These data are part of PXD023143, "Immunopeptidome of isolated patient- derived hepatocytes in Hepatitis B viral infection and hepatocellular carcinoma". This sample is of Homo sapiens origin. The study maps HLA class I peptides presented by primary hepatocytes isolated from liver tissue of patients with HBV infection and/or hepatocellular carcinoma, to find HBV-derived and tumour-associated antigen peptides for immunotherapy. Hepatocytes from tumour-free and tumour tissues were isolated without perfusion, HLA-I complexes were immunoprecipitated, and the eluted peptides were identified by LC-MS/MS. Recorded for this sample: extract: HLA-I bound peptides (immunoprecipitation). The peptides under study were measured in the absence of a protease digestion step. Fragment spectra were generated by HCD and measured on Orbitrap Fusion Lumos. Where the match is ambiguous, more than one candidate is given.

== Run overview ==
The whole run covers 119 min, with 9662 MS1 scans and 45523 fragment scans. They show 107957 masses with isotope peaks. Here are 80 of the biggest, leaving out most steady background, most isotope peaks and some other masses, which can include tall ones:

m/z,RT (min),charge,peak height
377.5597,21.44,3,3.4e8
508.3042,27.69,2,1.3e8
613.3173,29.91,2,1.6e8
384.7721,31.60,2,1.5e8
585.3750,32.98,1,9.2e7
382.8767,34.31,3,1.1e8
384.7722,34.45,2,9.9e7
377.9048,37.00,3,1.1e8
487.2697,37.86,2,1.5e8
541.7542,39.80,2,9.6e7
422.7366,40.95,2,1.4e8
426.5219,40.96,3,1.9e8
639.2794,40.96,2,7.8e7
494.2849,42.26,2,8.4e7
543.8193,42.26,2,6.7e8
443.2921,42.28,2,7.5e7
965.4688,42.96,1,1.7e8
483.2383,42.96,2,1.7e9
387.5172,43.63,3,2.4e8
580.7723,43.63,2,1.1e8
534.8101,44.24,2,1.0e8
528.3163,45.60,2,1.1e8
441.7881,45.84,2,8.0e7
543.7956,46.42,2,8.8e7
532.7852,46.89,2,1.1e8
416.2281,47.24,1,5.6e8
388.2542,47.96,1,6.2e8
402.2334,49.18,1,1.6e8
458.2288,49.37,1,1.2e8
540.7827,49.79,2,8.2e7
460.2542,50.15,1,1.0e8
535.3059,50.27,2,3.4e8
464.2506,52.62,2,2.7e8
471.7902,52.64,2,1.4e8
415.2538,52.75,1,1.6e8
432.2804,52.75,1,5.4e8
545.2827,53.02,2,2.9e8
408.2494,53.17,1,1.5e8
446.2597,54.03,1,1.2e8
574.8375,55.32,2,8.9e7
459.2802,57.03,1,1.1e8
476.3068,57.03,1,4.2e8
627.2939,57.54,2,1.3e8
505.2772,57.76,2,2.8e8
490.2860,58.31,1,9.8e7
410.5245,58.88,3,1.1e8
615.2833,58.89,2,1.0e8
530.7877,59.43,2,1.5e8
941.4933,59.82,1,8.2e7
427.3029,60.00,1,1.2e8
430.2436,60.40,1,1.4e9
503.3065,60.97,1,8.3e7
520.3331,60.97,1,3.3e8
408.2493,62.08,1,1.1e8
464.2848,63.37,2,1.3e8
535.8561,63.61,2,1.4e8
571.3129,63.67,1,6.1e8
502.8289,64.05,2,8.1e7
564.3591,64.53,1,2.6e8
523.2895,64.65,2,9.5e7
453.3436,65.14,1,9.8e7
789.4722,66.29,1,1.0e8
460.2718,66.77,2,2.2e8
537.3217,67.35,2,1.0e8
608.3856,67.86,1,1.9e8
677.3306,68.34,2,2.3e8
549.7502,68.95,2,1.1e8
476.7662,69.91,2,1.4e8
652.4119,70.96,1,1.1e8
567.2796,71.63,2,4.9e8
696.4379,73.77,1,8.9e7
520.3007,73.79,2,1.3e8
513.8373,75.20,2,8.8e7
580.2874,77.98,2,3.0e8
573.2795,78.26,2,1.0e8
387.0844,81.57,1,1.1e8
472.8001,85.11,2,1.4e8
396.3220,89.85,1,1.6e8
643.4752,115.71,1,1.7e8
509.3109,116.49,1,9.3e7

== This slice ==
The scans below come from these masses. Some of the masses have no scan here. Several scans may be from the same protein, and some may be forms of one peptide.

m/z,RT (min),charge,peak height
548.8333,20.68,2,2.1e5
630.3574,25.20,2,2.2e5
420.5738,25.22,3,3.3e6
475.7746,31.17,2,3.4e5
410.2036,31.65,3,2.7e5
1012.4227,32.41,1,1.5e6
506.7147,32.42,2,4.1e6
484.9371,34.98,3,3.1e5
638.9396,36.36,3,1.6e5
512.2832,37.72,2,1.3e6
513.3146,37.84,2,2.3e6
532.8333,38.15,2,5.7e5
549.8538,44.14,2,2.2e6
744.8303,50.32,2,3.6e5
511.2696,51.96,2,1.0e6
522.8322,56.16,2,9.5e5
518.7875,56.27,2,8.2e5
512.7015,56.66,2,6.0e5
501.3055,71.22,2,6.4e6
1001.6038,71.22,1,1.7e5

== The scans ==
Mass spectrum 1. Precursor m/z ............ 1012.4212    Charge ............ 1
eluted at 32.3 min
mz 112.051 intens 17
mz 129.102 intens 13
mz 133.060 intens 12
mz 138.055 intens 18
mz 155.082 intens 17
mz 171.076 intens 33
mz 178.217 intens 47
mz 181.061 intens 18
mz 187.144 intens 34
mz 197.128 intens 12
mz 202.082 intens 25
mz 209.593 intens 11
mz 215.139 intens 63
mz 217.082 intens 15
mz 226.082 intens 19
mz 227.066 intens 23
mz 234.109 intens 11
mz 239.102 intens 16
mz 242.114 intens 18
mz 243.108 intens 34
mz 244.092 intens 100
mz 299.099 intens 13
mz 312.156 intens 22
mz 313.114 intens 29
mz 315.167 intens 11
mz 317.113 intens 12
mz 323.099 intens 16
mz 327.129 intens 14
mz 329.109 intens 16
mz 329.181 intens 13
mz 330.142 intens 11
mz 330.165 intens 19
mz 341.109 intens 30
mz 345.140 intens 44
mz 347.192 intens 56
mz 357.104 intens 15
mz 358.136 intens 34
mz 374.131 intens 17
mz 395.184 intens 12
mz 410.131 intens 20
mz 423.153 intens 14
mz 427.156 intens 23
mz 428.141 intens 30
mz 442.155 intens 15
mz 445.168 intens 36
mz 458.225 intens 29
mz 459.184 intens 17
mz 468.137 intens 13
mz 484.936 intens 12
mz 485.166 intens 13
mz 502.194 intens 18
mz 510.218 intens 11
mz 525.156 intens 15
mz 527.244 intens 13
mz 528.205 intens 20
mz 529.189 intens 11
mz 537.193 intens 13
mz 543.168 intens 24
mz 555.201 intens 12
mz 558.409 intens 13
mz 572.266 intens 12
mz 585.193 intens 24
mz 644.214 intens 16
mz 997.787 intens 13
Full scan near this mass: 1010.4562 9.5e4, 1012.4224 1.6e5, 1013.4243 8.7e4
Plausible peptides: {"ITDQNSDGY": "98%"}
Ion assignments: 215.14: b2; 187.14: a2; 458.23: b4; 330.17: b3; 239.10: y2; 423.15: y4-H2O; 537.19: y5-H2O; 555.20: y5; 572.27: b5

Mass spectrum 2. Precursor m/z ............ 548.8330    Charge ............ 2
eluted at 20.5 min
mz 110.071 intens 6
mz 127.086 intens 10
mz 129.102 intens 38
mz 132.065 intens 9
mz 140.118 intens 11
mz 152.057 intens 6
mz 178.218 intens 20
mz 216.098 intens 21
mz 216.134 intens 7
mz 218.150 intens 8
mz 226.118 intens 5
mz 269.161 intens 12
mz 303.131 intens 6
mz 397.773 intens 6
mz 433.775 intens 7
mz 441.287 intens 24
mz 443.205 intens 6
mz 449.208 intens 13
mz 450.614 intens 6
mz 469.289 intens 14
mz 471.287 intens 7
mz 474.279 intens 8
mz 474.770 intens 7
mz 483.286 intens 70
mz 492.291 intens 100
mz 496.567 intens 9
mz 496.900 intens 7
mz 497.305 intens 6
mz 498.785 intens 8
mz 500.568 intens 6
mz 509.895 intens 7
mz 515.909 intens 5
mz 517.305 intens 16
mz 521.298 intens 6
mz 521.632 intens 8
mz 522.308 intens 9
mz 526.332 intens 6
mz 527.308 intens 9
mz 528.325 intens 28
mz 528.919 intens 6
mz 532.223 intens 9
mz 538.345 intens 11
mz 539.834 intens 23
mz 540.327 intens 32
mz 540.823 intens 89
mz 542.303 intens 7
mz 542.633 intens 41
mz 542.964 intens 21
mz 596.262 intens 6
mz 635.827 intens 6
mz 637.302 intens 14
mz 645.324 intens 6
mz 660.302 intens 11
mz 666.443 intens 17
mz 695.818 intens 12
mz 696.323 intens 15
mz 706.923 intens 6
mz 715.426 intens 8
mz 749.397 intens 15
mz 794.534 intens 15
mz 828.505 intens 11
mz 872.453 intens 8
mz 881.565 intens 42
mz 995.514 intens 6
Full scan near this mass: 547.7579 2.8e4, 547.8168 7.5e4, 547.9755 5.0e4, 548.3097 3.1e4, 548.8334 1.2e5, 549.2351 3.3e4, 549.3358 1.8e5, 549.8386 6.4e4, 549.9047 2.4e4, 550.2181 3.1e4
Plausible peptides: {"SQSKKRLHI": "99%"}
Ion assignments: 483.29: b8++; 881.57: y7; 540.33: p-NH3++; 441.29: y7++; 539.83: p-H2O++; 216.10: b2; 666.44: y5; 794.53: y6; 269.16: y2; 828.51: b7; 538.35: y4; 474.28: b8-H2O++; 715.43: b6; 474.77: b8-NH3++; 542.30: b5-NH3; 303.13: b3; 397.77: y6++; 110.07: immonium H

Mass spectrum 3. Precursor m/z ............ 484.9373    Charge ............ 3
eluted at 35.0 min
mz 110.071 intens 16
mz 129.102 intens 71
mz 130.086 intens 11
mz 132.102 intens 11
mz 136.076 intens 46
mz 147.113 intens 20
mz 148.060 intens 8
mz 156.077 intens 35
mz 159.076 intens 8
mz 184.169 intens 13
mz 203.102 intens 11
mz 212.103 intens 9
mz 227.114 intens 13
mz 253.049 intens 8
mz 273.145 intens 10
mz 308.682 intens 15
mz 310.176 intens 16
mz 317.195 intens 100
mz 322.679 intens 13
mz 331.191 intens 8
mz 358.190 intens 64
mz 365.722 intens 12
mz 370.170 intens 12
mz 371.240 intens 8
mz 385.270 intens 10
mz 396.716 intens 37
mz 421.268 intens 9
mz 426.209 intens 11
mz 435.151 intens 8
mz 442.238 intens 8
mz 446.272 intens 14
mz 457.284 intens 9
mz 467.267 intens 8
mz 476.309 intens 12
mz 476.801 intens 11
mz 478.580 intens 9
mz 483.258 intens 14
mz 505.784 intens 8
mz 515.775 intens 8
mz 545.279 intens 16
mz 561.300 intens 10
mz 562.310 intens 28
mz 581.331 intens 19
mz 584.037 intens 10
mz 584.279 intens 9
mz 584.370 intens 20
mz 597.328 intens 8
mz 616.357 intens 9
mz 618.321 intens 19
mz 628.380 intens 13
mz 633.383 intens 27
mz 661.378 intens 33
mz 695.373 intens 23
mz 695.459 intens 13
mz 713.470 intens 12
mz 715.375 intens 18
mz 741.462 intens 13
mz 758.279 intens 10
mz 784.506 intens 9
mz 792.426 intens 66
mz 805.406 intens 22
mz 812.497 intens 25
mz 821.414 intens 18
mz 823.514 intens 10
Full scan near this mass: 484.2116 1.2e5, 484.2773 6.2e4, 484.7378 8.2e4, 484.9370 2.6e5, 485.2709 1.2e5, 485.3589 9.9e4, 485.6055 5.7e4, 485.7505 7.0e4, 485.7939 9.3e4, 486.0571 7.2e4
Plausible peptides: {"KRYNVPNSAIYK": "99%"}
Ion assignments: 129.10: y1-H2O; 792.43: y7; 136.08: immonium Y; 396.72: y7++; 661.38: b5; 562.31: b4; 633.38: a5; 695.37: y6; 147.11: y1; 581.33: y5; 310.18: y2; 545.28: b4-NH3; 483.26: internal PNSAI; 322.68: b5-NH3++; 370.17: internal PNSA; 130.09: y1-NH3; 273.15: b4-NH3++; 515.78: b9++; 442.24: y11+++; 331.19: b5++

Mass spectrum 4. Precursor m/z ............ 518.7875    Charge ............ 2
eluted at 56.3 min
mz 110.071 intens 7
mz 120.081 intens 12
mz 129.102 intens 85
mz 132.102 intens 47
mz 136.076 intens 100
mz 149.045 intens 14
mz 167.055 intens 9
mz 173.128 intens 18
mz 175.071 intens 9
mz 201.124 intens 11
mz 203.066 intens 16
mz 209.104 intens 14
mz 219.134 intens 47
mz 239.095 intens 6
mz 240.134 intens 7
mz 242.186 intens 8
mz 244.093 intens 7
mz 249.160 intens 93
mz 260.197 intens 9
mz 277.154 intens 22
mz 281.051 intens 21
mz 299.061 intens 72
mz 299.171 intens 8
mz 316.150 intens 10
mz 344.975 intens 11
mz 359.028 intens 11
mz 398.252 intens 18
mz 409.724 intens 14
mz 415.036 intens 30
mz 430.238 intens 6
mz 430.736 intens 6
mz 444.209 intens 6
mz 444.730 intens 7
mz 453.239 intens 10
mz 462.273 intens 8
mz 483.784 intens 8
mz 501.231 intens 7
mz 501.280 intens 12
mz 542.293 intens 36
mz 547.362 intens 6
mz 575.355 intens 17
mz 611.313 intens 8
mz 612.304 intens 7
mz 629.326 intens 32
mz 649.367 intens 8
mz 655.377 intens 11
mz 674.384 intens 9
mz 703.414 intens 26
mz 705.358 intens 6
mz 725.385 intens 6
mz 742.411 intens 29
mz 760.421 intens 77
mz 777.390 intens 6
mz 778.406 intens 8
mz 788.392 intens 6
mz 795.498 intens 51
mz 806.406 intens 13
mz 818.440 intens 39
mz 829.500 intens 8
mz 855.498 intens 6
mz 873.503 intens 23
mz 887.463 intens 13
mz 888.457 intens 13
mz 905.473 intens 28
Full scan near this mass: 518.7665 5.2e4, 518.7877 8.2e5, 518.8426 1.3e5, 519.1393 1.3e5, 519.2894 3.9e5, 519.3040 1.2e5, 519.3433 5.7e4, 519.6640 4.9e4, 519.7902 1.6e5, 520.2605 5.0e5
Plausible peptides: {"YLKGLQDSI": "99%"}
Ion assignments: 136.08: immonium Y; 249.16: a2; 760.42: y7; 132.10: y1; 219.13: y2; 818.44: b7; 742.41: y7-H2O; 905.47: b8; 703.41: b6; 873.50: y8; 277.15: b2; 575.36: b5; 203.07: internal DS; 409.72: b7++; 887.46: b8-H2O; 201.12: y2-H2O; 316.15: y3-H2O; 453.24: b8++; 175.07: internal DS-CO; 299.17: internal GLQ; 462.27: b4; 242.19: internal LK; 244.09: internal QD; 444.73: b8-NH3++; 444.21: y4-H2O; 855.50: y8-H2O; 547.36: a5

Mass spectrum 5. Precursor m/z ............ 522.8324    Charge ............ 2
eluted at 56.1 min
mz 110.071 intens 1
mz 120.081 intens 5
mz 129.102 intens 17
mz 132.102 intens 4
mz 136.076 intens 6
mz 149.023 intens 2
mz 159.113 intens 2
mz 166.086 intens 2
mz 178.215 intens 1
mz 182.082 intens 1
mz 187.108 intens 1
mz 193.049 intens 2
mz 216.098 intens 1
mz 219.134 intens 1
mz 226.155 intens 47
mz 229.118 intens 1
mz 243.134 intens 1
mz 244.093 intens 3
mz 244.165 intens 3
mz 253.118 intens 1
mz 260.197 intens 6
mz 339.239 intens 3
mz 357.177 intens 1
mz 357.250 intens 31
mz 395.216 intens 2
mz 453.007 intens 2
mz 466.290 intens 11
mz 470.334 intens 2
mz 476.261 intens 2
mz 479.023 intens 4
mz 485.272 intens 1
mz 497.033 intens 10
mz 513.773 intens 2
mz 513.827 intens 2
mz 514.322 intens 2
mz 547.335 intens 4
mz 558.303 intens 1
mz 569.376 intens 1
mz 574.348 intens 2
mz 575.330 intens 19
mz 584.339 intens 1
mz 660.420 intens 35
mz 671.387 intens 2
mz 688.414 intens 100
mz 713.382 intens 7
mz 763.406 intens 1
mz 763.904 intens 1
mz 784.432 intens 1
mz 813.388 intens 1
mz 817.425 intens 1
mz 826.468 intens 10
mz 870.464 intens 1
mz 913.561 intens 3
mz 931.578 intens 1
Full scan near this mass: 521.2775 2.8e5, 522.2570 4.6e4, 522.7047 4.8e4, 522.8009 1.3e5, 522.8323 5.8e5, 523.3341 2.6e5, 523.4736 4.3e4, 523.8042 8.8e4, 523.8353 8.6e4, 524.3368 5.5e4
Plausible peptides: {"RVYGVIPKI": "99%"}
Ion assignments: 688.41: b6; 226.16: internal PK; 660.42: a6; 357.25: y3; 575.33: b5; 260.20: y2; 136.08: immonium Y; 132.10: y1; 547.34: a5; 913.56: b8; 339.24: y3-H2O; 513.83: p-H2O++; 514.32: p-NH3++; 470.33: y4; 476.26: b4; 671.39: b6-NH3; 558.30: b5-NH3

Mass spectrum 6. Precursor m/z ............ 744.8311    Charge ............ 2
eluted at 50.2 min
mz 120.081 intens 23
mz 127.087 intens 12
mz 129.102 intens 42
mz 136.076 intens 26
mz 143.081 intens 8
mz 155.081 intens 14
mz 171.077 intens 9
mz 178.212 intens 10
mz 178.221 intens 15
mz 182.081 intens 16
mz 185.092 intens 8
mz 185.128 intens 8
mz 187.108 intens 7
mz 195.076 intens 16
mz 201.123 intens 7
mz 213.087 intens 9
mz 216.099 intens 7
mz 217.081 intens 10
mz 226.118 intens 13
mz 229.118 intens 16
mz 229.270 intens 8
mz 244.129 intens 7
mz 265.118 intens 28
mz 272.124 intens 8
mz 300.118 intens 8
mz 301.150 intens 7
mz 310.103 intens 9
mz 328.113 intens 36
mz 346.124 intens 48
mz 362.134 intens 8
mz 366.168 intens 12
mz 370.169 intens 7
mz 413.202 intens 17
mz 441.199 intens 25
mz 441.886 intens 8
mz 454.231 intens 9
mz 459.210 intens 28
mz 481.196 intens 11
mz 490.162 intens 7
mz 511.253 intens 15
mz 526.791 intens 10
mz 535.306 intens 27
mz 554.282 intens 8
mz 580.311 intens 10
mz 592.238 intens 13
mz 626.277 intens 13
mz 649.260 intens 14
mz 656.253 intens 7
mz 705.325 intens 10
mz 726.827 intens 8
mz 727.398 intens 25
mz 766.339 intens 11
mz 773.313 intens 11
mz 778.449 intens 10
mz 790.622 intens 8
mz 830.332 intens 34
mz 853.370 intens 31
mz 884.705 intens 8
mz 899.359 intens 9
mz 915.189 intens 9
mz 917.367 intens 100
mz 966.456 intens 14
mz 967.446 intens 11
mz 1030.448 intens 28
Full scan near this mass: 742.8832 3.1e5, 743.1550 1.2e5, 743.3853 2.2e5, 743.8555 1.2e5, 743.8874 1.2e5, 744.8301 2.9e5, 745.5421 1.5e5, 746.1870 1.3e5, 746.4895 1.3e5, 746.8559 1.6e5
Plausible peptides: {"ETDLLSGM(ox)DGKGSY": "99%"}
Ion assignments: 917.37: y9; 346.12: b3; 328.11: b3-H2O; 830.33: y8; 853.37: y9-CH4SO; 459.21: b4; 1030.45: y10; 136.08: immonium Y; 441.20: b4-H2O; 229.12: internal DL; 182.08: y1; 511.25: y5; 966.46: y10-CH4SO; 626.28: y6; 773.31: y7; 766.34: y8-CH4SO; 217.08: internal TD; 454.23: y4; 899.36: y9-H2O; 213.09: b2-H2O; 554.28: b5-H2O; 301.15: internal DGK; 201.12: internal LS

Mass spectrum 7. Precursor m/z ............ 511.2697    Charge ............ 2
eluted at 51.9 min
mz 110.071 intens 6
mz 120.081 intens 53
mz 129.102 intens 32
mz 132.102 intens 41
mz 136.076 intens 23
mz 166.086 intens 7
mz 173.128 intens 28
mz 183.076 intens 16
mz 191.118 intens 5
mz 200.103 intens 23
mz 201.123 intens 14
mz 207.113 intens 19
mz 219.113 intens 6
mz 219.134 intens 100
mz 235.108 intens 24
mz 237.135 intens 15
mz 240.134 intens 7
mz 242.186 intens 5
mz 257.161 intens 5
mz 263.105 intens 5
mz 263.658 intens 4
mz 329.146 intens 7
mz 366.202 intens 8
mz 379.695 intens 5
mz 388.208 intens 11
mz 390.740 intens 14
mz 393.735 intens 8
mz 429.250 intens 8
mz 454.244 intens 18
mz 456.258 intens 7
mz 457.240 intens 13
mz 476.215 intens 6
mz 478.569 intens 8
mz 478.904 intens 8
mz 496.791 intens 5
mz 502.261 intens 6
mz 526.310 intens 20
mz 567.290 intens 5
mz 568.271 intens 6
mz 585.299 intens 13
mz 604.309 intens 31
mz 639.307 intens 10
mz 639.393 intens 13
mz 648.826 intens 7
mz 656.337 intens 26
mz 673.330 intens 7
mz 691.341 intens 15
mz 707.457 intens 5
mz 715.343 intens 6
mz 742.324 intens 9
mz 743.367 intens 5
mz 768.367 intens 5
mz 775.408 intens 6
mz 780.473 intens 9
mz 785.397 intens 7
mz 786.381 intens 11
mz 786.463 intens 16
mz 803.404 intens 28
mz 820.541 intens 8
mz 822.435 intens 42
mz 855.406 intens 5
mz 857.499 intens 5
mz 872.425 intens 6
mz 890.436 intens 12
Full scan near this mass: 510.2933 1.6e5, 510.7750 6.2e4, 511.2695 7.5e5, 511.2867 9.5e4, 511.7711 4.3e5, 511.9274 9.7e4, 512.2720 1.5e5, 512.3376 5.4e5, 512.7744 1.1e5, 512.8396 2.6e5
Plausible peptides: {"AQKQEAFSI": "99%"}
Ion assignments: 219.13: y2; 120.08: immonium F; 822.44: y7; 132.10: y1; 803.40: b7; 656.34: b6; 235.11: internal FS; 200.10: b2; 207.11: internal FS-CO; 183.08: b2-NH3; 201.12: y2-H2O; 585.30: b5; 457.24: internal KQEA; 890.44: b8; 786.38: b7-NH3; 639.31: b6-NH3; 366.20: y3; 785.40: b7-H2O; 329.15: internal QEA; 456.26: b4; 872.43: b8-H2O; 568.27: b5-NH3; 502.26: p-H2O++; 219.11: internal AF; 775.41: a7; 476.22: internal QEAF; 257.16: internal QK; 567.29: b5-H2O; 191.12: internal AF-CO

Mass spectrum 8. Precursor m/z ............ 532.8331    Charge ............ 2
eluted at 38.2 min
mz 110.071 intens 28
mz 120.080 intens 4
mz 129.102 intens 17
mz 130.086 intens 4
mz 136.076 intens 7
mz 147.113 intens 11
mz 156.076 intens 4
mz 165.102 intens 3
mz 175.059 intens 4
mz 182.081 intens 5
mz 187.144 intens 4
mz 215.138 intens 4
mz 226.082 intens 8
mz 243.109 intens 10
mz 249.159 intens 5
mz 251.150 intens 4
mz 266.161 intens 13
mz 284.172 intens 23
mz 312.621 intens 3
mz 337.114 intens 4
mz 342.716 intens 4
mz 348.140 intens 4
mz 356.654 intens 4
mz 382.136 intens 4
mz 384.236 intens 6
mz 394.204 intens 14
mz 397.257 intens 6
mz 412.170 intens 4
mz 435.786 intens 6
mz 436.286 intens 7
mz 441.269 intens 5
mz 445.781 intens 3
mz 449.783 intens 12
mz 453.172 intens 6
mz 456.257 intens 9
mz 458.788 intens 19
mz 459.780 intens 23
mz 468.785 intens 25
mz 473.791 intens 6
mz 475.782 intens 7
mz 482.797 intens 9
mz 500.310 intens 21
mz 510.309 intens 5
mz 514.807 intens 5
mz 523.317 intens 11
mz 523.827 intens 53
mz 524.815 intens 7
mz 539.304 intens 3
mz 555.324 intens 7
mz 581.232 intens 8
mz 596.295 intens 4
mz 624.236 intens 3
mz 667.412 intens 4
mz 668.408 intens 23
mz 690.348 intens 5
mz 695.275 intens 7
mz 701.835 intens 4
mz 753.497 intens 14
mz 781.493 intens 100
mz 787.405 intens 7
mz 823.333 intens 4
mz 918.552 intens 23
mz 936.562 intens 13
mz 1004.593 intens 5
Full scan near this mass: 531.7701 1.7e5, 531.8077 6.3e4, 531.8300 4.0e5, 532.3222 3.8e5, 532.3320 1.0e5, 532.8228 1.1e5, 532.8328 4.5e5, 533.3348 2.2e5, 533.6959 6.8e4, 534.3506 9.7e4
Plausible peptides: {"LRADVILHK": "99%"}
Ion assignments: 781.49: b7; 523.83: p-H2O++; 110.07: immonium H; 284.17: y2; 918.55: b8; 668.41: b6; 459.78: b8++; 129.10: y1-H2O; 753.50: a7; 266.16: y2-H2O; 147.11: y1; 456.26: b4; 555.32: b5; 397.26: y3; 441.27: internal DVIL; 251.15: internal LH; 130.09: y1-NH3

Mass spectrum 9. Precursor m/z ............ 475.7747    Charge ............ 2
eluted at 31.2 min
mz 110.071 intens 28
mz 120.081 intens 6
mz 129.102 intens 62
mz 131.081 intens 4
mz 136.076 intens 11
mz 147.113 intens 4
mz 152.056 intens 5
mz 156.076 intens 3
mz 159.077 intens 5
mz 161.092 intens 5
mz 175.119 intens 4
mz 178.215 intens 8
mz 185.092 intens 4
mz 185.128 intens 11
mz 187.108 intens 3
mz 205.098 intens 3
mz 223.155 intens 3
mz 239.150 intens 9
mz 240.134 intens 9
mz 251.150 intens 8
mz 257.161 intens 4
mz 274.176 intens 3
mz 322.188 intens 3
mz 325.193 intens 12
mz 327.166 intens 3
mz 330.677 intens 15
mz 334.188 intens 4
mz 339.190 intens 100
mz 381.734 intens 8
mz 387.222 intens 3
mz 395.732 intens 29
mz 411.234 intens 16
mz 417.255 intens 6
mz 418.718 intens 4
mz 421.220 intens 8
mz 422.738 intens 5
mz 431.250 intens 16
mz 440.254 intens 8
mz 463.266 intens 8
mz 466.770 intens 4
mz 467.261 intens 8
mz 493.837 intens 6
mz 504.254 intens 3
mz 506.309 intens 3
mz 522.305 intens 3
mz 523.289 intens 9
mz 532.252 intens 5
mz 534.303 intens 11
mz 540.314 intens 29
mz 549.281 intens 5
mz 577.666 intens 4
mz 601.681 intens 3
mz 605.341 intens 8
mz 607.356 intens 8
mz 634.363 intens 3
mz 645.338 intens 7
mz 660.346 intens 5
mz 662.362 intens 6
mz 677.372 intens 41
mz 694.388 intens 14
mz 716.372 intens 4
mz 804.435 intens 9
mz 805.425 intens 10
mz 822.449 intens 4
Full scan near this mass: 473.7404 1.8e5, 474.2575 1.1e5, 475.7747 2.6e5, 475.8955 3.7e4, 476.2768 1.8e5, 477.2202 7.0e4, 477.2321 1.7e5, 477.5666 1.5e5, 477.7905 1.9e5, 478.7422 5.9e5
Plausible peptides: {"KQSPVHLAA": "99%"}
Ion assignments: 339.19: b6++; 677.37: b6; 395.73: b7++; 540.31: b5; 110.07: immonium H; 431.25: b8++; 411.23: y4; 330.68: b6-NH3++; 694.39: y7; 185.13: internal LA; 805.43: y8-NH3; 239.15: b2-H2O; 240.13: b2-NH3; 804.44: y8-H2O; 523.29: b5-NH3; 467.26: p-NH3++; 607.36: y6; 421.22: internal SPVH; 251.15: internal HL; 660.35: b6-NH3; 422.74: b8-NH3++; 161.09: y2; 822.45: y8; 185.09: internal SP; 334.19: internal PVH; 257.16: b2; 466.77: p-H2O++; 322.19: internal HLA; 522.31: b5-H2O; 223.16: internal HL-CO; 274.18: y3; 327.17: b3-NH3; 387.22: b7-NH3++

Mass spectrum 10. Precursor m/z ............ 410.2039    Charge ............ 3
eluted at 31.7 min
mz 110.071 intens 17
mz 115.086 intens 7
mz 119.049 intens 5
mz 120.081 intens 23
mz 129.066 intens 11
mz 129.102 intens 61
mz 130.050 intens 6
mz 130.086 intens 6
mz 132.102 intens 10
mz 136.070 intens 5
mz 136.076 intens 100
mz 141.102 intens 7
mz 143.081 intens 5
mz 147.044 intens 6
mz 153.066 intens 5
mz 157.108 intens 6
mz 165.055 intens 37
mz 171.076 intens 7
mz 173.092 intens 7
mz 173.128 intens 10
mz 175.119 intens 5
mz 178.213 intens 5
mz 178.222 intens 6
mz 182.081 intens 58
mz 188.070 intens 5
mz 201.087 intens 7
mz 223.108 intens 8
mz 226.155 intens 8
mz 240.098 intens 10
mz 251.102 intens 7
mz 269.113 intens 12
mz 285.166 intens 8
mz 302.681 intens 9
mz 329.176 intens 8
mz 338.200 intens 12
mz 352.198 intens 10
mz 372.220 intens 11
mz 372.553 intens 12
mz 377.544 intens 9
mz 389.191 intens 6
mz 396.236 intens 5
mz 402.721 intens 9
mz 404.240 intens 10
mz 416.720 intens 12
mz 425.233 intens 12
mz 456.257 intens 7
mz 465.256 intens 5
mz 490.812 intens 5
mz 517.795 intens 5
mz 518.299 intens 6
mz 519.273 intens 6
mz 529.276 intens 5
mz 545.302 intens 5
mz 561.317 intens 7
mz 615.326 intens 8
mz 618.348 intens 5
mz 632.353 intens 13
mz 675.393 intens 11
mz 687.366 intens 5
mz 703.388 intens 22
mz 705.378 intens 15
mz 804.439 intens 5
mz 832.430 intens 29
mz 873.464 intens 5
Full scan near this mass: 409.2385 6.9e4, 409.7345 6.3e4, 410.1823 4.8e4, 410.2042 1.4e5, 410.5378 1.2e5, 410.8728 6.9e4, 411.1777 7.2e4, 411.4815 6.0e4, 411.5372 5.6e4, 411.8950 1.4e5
Plausible peptides: {"KRFEAAEQSY": "99%"}
Ion assignments: 136.08: immonium Y; 182.08: y1; 832.43: b7; 120.08: immonium F; 703.39: b6; 632.35: b5; 269.11: y2; 416.72: b7++; 675.39: a6; 352.20: b6++; 615.33: b5-NH3; 251.10: y2-H2O; 561.32: b4; 804.44: a7

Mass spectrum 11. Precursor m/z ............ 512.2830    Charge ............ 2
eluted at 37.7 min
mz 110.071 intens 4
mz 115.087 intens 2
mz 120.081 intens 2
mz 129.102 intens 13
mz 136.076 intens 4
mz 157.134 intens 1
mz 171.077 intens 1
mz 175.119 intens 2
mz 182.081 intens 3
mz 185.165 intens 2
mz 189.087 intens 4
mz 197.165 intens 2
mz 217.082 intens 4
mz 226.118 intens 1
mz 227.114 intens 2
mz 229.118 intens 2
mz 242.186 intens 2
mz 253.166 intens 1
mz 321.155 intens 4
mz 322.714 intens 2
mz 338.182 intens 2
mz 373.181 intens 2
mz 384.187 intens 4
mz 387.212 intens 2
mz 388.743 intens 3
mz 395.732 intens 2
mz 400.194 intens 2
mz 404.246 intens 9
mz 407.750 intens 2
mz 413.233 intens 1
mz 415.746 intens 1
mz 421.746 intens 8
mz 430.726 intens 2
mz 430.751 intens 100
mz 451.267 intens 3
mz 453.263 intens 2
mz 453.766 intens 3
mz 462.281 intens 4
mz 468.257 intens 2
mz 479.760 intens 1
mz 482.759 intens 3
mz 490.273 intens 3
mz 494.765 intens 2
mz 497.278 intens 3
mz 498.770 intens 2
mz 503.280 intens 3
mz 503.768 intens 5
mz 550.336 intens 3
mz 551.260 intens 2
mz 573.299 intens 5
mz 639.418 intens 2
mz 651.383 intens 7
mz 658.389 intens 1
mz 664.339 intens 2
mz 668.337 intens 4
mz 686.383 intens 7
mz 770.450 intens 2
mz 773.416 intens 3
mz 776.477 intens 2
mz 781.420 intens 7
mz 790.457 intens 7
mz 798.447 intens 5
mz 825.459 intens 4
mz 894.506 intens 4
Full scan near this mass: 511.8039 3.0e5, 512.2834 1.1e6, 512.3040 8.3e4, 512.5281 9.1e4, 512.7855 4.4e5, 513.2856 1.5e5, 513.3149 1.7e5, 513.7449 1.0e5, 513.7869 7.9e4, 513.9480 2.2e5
Plausible peptides: {"SERTVLRY": "90%"}
Ion assignments: 404.25: y6++; 421.75: b7++; 651.38: y5; 790.46: y6-NH3; 686.38: b6; 503.77: p-NH3++; 573.30: b5; 825.46: b7-NH3; 136.08: immonium Y; 321.16: y2-NH3; 189.09: a2; 217.08: b2; 182.08: y1; 503.28: p-H2O++; 550.34: y4; 451.27: y3; 395.73: y6-NH3++; 373.18: b3; 338.18: y2; 413.23: b7-NH3++; 658.39: a6
Looks chimeric with: KLIGQVHEV, 2+, precursor 511.80. Ions: 242.19: b2; 384.19: y3; 639.42: b6; 668.34: y6; 776.48: b7; 781.42: y7; 894.51: y8

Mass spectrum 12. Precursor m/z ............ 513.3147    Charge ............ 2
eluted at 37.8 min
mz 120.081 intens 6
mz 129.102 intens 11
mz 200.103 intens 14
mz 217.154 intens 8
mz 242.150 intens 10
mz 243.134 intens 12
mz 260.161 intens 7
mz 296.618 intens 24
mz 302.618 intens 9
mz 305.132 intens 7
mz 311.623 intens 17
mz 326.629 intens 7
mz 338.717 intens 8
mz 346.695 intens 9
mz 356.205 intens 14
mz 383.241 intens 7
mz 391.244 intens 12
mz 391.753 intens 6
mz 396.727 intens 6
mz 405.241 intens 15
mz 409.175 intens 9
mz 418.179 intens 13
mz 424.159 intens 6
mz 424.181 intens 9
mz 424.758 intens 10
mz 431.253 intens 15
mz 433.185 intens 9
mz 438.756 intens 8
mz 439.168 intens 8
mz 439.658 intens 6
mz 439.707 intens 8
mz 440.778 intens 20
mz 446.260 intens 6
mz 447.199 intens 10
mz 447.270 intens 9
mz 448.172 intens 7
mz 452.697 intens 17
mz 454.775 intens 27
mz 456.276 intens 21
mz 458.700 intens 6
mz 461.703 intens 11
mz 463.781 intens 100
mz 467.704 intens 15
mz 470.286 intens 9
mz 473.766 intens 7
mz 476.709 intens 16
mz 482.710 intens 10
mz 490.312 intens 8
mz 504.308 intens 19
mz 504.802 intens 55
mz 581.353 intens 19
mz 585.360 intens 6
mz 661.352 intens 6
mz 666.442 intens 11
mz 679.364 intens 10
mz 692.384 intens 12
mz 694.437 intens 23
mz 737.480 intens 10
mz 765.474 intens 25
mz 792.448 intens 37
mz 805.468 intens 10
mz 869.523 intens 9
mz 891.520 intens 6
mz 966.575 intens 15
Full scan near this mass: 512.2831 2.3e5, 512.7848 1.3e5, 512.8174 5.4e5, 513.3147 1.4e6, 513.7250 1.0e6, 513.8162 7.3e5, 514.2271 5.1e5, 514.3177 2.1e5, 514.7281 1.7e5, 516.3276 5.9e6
Plausible peptides: {"RQRPASLVV": "80%"}
Ion assignments: 504.80: p-NH3++; 792.45: b7-NH3; 454.78: b8++; 504.31: p-H2O++; 405.24: b7++; 679.36: b6-NH3; 869.52: y8; 217.15: y2; 396.73: b7-NH3++; 891.52: b8-NH3; 446.26: b8-NH3++; 585.36: y6

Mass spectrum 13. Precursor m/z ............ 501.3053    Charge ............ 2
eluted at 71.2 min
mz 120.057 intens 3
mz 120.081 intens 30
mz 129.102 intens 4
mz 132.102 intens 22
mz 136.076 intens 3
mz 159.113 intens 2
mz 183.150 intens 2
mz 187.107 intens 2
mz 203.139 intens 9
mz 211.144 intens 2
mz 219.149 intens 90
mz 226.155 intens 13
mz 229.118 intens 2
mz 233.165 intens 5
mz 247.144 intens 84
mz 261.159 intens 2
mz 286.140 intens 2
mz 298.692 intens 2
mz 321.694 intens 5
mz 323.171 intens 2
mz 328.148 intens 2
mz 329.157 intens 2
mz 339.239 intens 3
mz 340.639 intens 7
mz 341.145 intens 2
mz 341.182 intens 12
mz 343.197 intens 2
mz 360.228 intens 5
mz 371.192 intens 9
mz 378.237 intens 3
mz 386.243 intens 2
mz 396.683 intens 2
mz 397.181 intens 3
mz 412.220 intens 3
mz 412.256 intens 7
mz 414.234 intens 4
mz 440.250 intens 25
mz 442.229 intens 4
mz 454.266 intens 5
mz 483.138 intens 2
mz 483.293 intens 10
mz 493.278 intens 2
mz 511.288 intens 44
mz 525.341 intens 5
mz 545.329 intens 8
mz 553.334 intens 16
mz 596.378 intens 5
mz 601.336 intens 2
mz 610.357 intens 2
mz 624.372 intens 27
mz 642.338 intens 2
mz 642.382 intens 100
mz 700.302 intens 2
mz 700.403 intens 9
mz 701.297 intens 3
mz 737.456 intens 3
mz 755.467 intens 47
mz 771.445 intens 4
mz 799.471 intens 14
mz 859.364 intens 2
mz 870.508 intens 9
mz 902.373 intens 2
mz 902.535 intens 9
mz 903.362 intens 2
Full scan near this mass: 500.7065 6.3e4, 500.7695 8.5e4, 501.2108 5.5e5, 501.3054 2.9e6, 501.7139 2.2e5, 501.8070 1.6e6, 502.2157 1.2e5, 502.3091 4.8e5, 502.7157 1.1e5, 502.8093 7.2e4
Plausible peptides: {"VFLPKDVAL": "99%"}
Ion assignments: 642.38: y6; 219.15: a2; 247.14: b2; 755.47: y7; 511.29: internal PKDVA; 120.08: immonium F; 624.37: y6-H2O; 440.25: internal PKDV; 132.10: y1; 799.47: b7; 226.16: internal PK; 341.18: internal PKD; 700.40: b6; 203.14: y2; 870.51: b8; 902.54: y8; 545.33: y5; 360.23: b3; 454.27: internal LPKD; 321.69: y6++; 233.17: internal FL-CO; 414.23: internal KDVA; 737.46: y7-H2O; 339.24: internal LPK; 378.24: y7++; 211.14: internal LP; 286.14: internal DVA; 343.20: internal KDV; 261.16: internal FL; 183.15: internal LP-CO

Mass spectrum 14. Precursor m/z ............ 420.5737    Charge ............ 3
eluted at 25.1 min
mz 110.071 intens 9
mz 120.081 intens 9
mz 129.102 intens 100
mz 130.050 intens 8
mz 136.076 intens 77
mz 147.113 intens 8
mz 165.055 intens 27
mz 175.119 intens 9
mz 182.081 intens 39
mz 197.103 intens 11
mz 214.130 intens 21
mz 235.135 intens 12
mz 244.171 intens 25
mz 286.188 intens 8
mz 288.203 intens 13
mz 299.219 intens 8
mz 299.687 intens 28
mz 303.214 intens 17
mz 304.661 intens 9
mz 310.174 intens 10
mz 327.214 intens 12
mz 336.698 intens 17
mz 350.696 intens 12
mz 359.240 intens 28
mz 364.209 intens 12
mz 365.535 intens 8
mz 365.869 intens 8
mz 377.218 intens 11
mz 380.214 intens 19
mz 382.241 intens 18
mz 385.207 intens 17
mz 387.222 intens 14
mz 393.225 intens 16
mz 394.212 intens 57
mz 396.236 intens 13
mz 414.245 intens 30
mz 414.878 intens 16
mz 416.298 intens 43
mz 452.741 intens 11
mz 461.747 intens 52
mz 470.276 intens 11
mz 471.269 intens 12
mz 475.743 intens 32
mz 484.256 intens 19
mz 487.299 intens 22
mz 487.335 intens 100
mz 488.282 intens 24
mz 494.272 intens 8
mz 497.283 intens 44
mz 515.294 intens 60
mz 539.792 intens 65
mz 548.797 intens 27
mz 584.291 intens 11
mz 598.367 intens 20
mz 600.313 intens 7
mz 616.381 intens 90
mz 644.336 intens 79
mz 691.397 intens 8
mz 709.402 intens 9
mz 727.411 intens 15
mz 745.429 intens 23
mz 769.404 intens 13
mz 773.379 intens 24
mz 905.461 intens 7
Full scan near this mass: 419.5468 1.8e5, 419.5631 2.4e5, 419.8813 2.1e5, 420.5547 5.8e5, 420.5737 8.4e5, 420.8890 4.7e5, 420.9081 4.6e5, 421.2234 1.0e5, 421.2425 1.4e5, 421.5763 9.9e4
Plausible peptides: {"GRISTEEAIRK": "99%"}
Ion assignments: 487.34: y4; 129.10: y1-H2O; 616.38: y5; 644.34: b6; 515.29: b5; 497.28: b5-H2O; 416.30: y3; 414.25: b4; 299.69: y5-H2O++; 244.17: y4++; 773.38: b7; 487.30: a5; 214.13: b2; 598.37: y5-H2O; 303.21: y2; 727.41: y6-H2O; 396.24: b4-H2O; 327.21: b3; 364.21: y6-H2O++; 470.28: internal EAIR; 197.10: b2-NH3; 286.19: y2-NH3; 147.11: y1; 299.22: a3

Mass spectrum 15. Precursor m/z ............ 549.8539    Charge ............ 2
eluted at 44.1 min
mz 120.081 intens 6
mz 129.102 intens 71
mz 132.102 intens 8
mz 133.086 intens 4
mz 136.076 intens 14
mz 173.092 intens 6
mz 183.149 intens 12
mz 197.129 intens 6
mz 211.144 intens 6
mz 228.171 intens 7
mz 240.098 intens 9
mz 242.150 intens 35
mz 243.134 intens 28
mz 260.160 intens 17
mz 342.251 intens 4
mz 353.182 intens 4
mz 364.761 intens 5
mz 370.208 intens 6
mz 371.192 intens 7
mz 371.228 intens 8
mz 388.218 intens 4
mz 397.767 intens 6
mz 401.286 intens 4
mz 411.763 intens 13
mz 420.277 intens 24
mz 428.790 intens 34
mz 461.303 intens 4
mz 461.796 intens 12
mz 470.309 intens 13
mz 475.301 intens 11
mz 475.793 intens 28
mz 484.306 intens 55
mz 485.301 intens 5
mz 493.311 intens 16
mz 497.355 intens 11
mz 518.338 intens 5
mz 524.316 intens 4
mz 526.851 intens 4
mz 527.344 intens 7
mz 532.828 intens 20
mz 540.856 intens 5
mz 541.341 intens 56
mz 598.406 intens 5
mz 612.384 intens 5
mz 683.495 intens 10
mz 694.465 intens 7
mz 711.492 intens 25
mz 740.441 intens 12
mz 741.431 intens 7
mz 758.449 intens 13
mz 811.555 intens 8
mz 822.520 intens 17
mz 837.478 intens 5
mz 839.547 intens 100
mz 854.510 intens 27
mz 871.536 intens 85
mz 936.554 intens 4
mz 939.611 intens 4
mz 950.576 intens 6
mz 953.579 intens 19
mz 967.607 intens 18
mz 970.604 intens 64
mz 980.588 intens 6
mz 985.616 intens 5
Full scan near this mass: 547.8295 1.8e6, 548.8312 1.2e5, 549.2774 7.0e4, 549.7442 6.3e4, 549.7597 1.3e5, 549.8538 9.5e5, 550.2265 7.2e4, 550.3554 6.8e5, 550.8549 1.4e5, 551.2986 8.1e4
Plausible peptides: {"KVLRTLQQI": "99%"}
Ion assignments: 839.55: b7; 871.54: y7; 970.60: y8; 541.34: p-NH3++; 484.31: b8++; 242.15: y2-H2O; 243.13: y2-NH3; 475.79: b8-NH3++; 854.51: y7-NH3; 711.49: b6; 420.28: b7++; 953.58: y8-NH3; 967.61: b8; 260.16: y2; 822.52: b7-NH3; 411.76: b7-NH3++; 470.31: internal VLRT; 758.45: y6; 740.44: y6-H2O; 497.36: b4; 475.30: b8-H2O++; 683.50: a6; 811.56: a7; 132.10: y1; 228.17: b2; 694.47: b6-NH3; 371.19: y3-NH3; 741.43: y6-NH3; 950.58: b8-NH3; 211.14: b2-NH3; 370.21: y3-H2O; 598.41: b5; 939.61: a8; 388.22: y3

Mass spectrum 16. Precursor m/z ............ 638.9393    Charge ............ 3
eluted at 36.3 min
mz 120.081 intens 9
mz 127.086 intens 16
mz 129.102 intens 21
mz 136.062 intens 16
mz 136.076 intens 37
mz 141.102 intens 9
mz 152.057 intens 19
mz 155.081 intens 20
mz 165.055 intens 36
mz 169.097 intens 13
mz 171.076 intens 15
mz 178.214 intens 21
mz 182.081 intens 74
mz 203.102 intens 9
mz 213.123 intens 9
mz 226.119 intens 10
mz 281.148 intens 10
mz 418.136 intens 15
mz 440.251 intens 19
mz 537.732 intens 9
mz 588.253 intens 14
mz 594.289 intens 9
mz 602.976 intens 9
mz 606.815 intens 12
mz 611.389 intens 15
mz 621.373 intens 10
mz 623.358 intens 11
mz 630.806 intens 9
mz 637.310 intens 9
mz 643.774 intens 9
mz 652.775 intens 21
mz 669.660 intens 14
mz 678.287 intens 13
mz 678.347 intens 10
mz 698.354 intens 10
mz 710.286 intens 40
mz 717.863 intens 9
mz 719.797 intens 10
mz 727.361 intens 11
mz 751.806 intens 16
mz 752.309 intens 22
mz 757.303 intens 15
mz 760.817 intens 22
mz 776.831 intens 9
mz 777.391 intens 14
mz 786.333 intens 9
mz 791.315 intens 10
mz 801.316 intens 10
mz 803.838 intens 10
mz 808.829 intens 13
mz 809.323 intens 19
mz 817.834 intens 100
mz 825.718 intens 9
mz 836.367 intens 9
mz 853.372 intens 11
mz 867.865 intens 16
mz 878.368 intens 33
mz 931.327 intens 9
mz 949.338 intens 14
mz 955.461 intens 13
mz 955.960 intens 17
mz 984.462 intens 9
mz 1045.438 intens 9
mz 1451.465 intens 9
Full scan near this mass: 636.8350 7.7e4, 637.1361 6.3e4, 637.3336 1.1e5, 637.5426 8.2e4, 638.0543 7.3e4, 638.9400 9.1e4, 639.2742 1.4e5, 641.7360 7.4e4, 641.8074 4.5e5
Plausible peptides: {"DSERKM(ox)DPAEEDTNVY": "90%"}
Ion assignments: 817.83: b14++; 182.08: y1; 710.29: b12++; 136.08: immonium Y; 878.37: b7; 752.31: b13-H2O++ M+1; 760.82: b13++; 652.78: b11++; 809.32: b14-NH3++; 751.81: b13-H2O++; 588.25: b10++; 808.83: b14-H2O++; 169.10: internal PA; 281.15: y2; 141.10: internal PA-CO; 643.77: b11-H2O++

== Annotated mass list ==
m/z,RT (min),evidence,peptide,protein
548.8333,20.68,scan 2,SQSKKRLHI,ABCA1
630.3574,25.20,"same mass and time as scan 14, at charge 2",GRISTEEAIRK,DSP
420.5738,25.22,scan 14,GRISTEEAIRK,DSP
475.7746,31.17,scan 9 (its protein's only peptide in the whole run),KQSPVHLAA,ANKRD37 (rests on one peptide)
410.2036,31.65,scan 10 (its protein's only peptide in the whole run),KRFEAAEQSY,TMTC4 (rests on one peptide)
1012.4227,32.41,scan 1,ITDQNSDGY,DSP
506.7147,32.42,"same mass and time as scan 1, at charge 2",ITDQNSDGY,DSP
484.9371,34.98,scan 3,KRYNVPNSAIYK,PBRM1
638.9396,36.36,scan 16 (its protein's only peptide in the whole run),DSERKM(ox)DPAEEDTNVY,SDC2 (rests on one peptide)
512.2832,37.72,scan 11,SERTVLRY,-
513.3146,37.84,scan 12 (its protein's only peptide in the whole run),RQRPASLVV (uncertain),"RRP8, if the peptide is right (rests on one peptide)"
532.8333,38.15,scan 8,LRADVILHK,ABCA1
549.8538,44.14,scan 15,KVLRTLQQI,ABCA1
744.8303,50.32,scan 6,ETDLLSGM(ox)DGKGSY,ABCA1
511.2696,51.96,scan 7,AQKQEAFSI,DSP
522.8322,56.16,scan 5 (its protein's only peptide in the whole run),RVYGVIPKI,RNASET2 (rests on one peptide)
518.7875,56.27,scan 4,YLKGLQDSI,DSP
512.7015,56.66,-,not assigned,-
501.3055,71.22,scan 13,VFLPKDVAL,DSP
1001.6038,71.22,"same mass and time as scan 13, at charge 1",VFLPKDVAL,DSP

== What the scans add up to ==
- Scans 1, 4, 7, 13 and 14: 5 peptides of Desmoplakin (DSP, P15924). These scans cover residues 48-56, 306-314, 391-399, 2141-2149 and 2743-2753 of its 2871 residues.
- Scans 2, 6, 8 and 15: 4 peptides of Phospholipid-transporting ATPase ABCA1 (ABCA1, O95477). These scans cover residues 127-135, 173-181, 1304-1317 and 2195-2203 of its 2261 residues.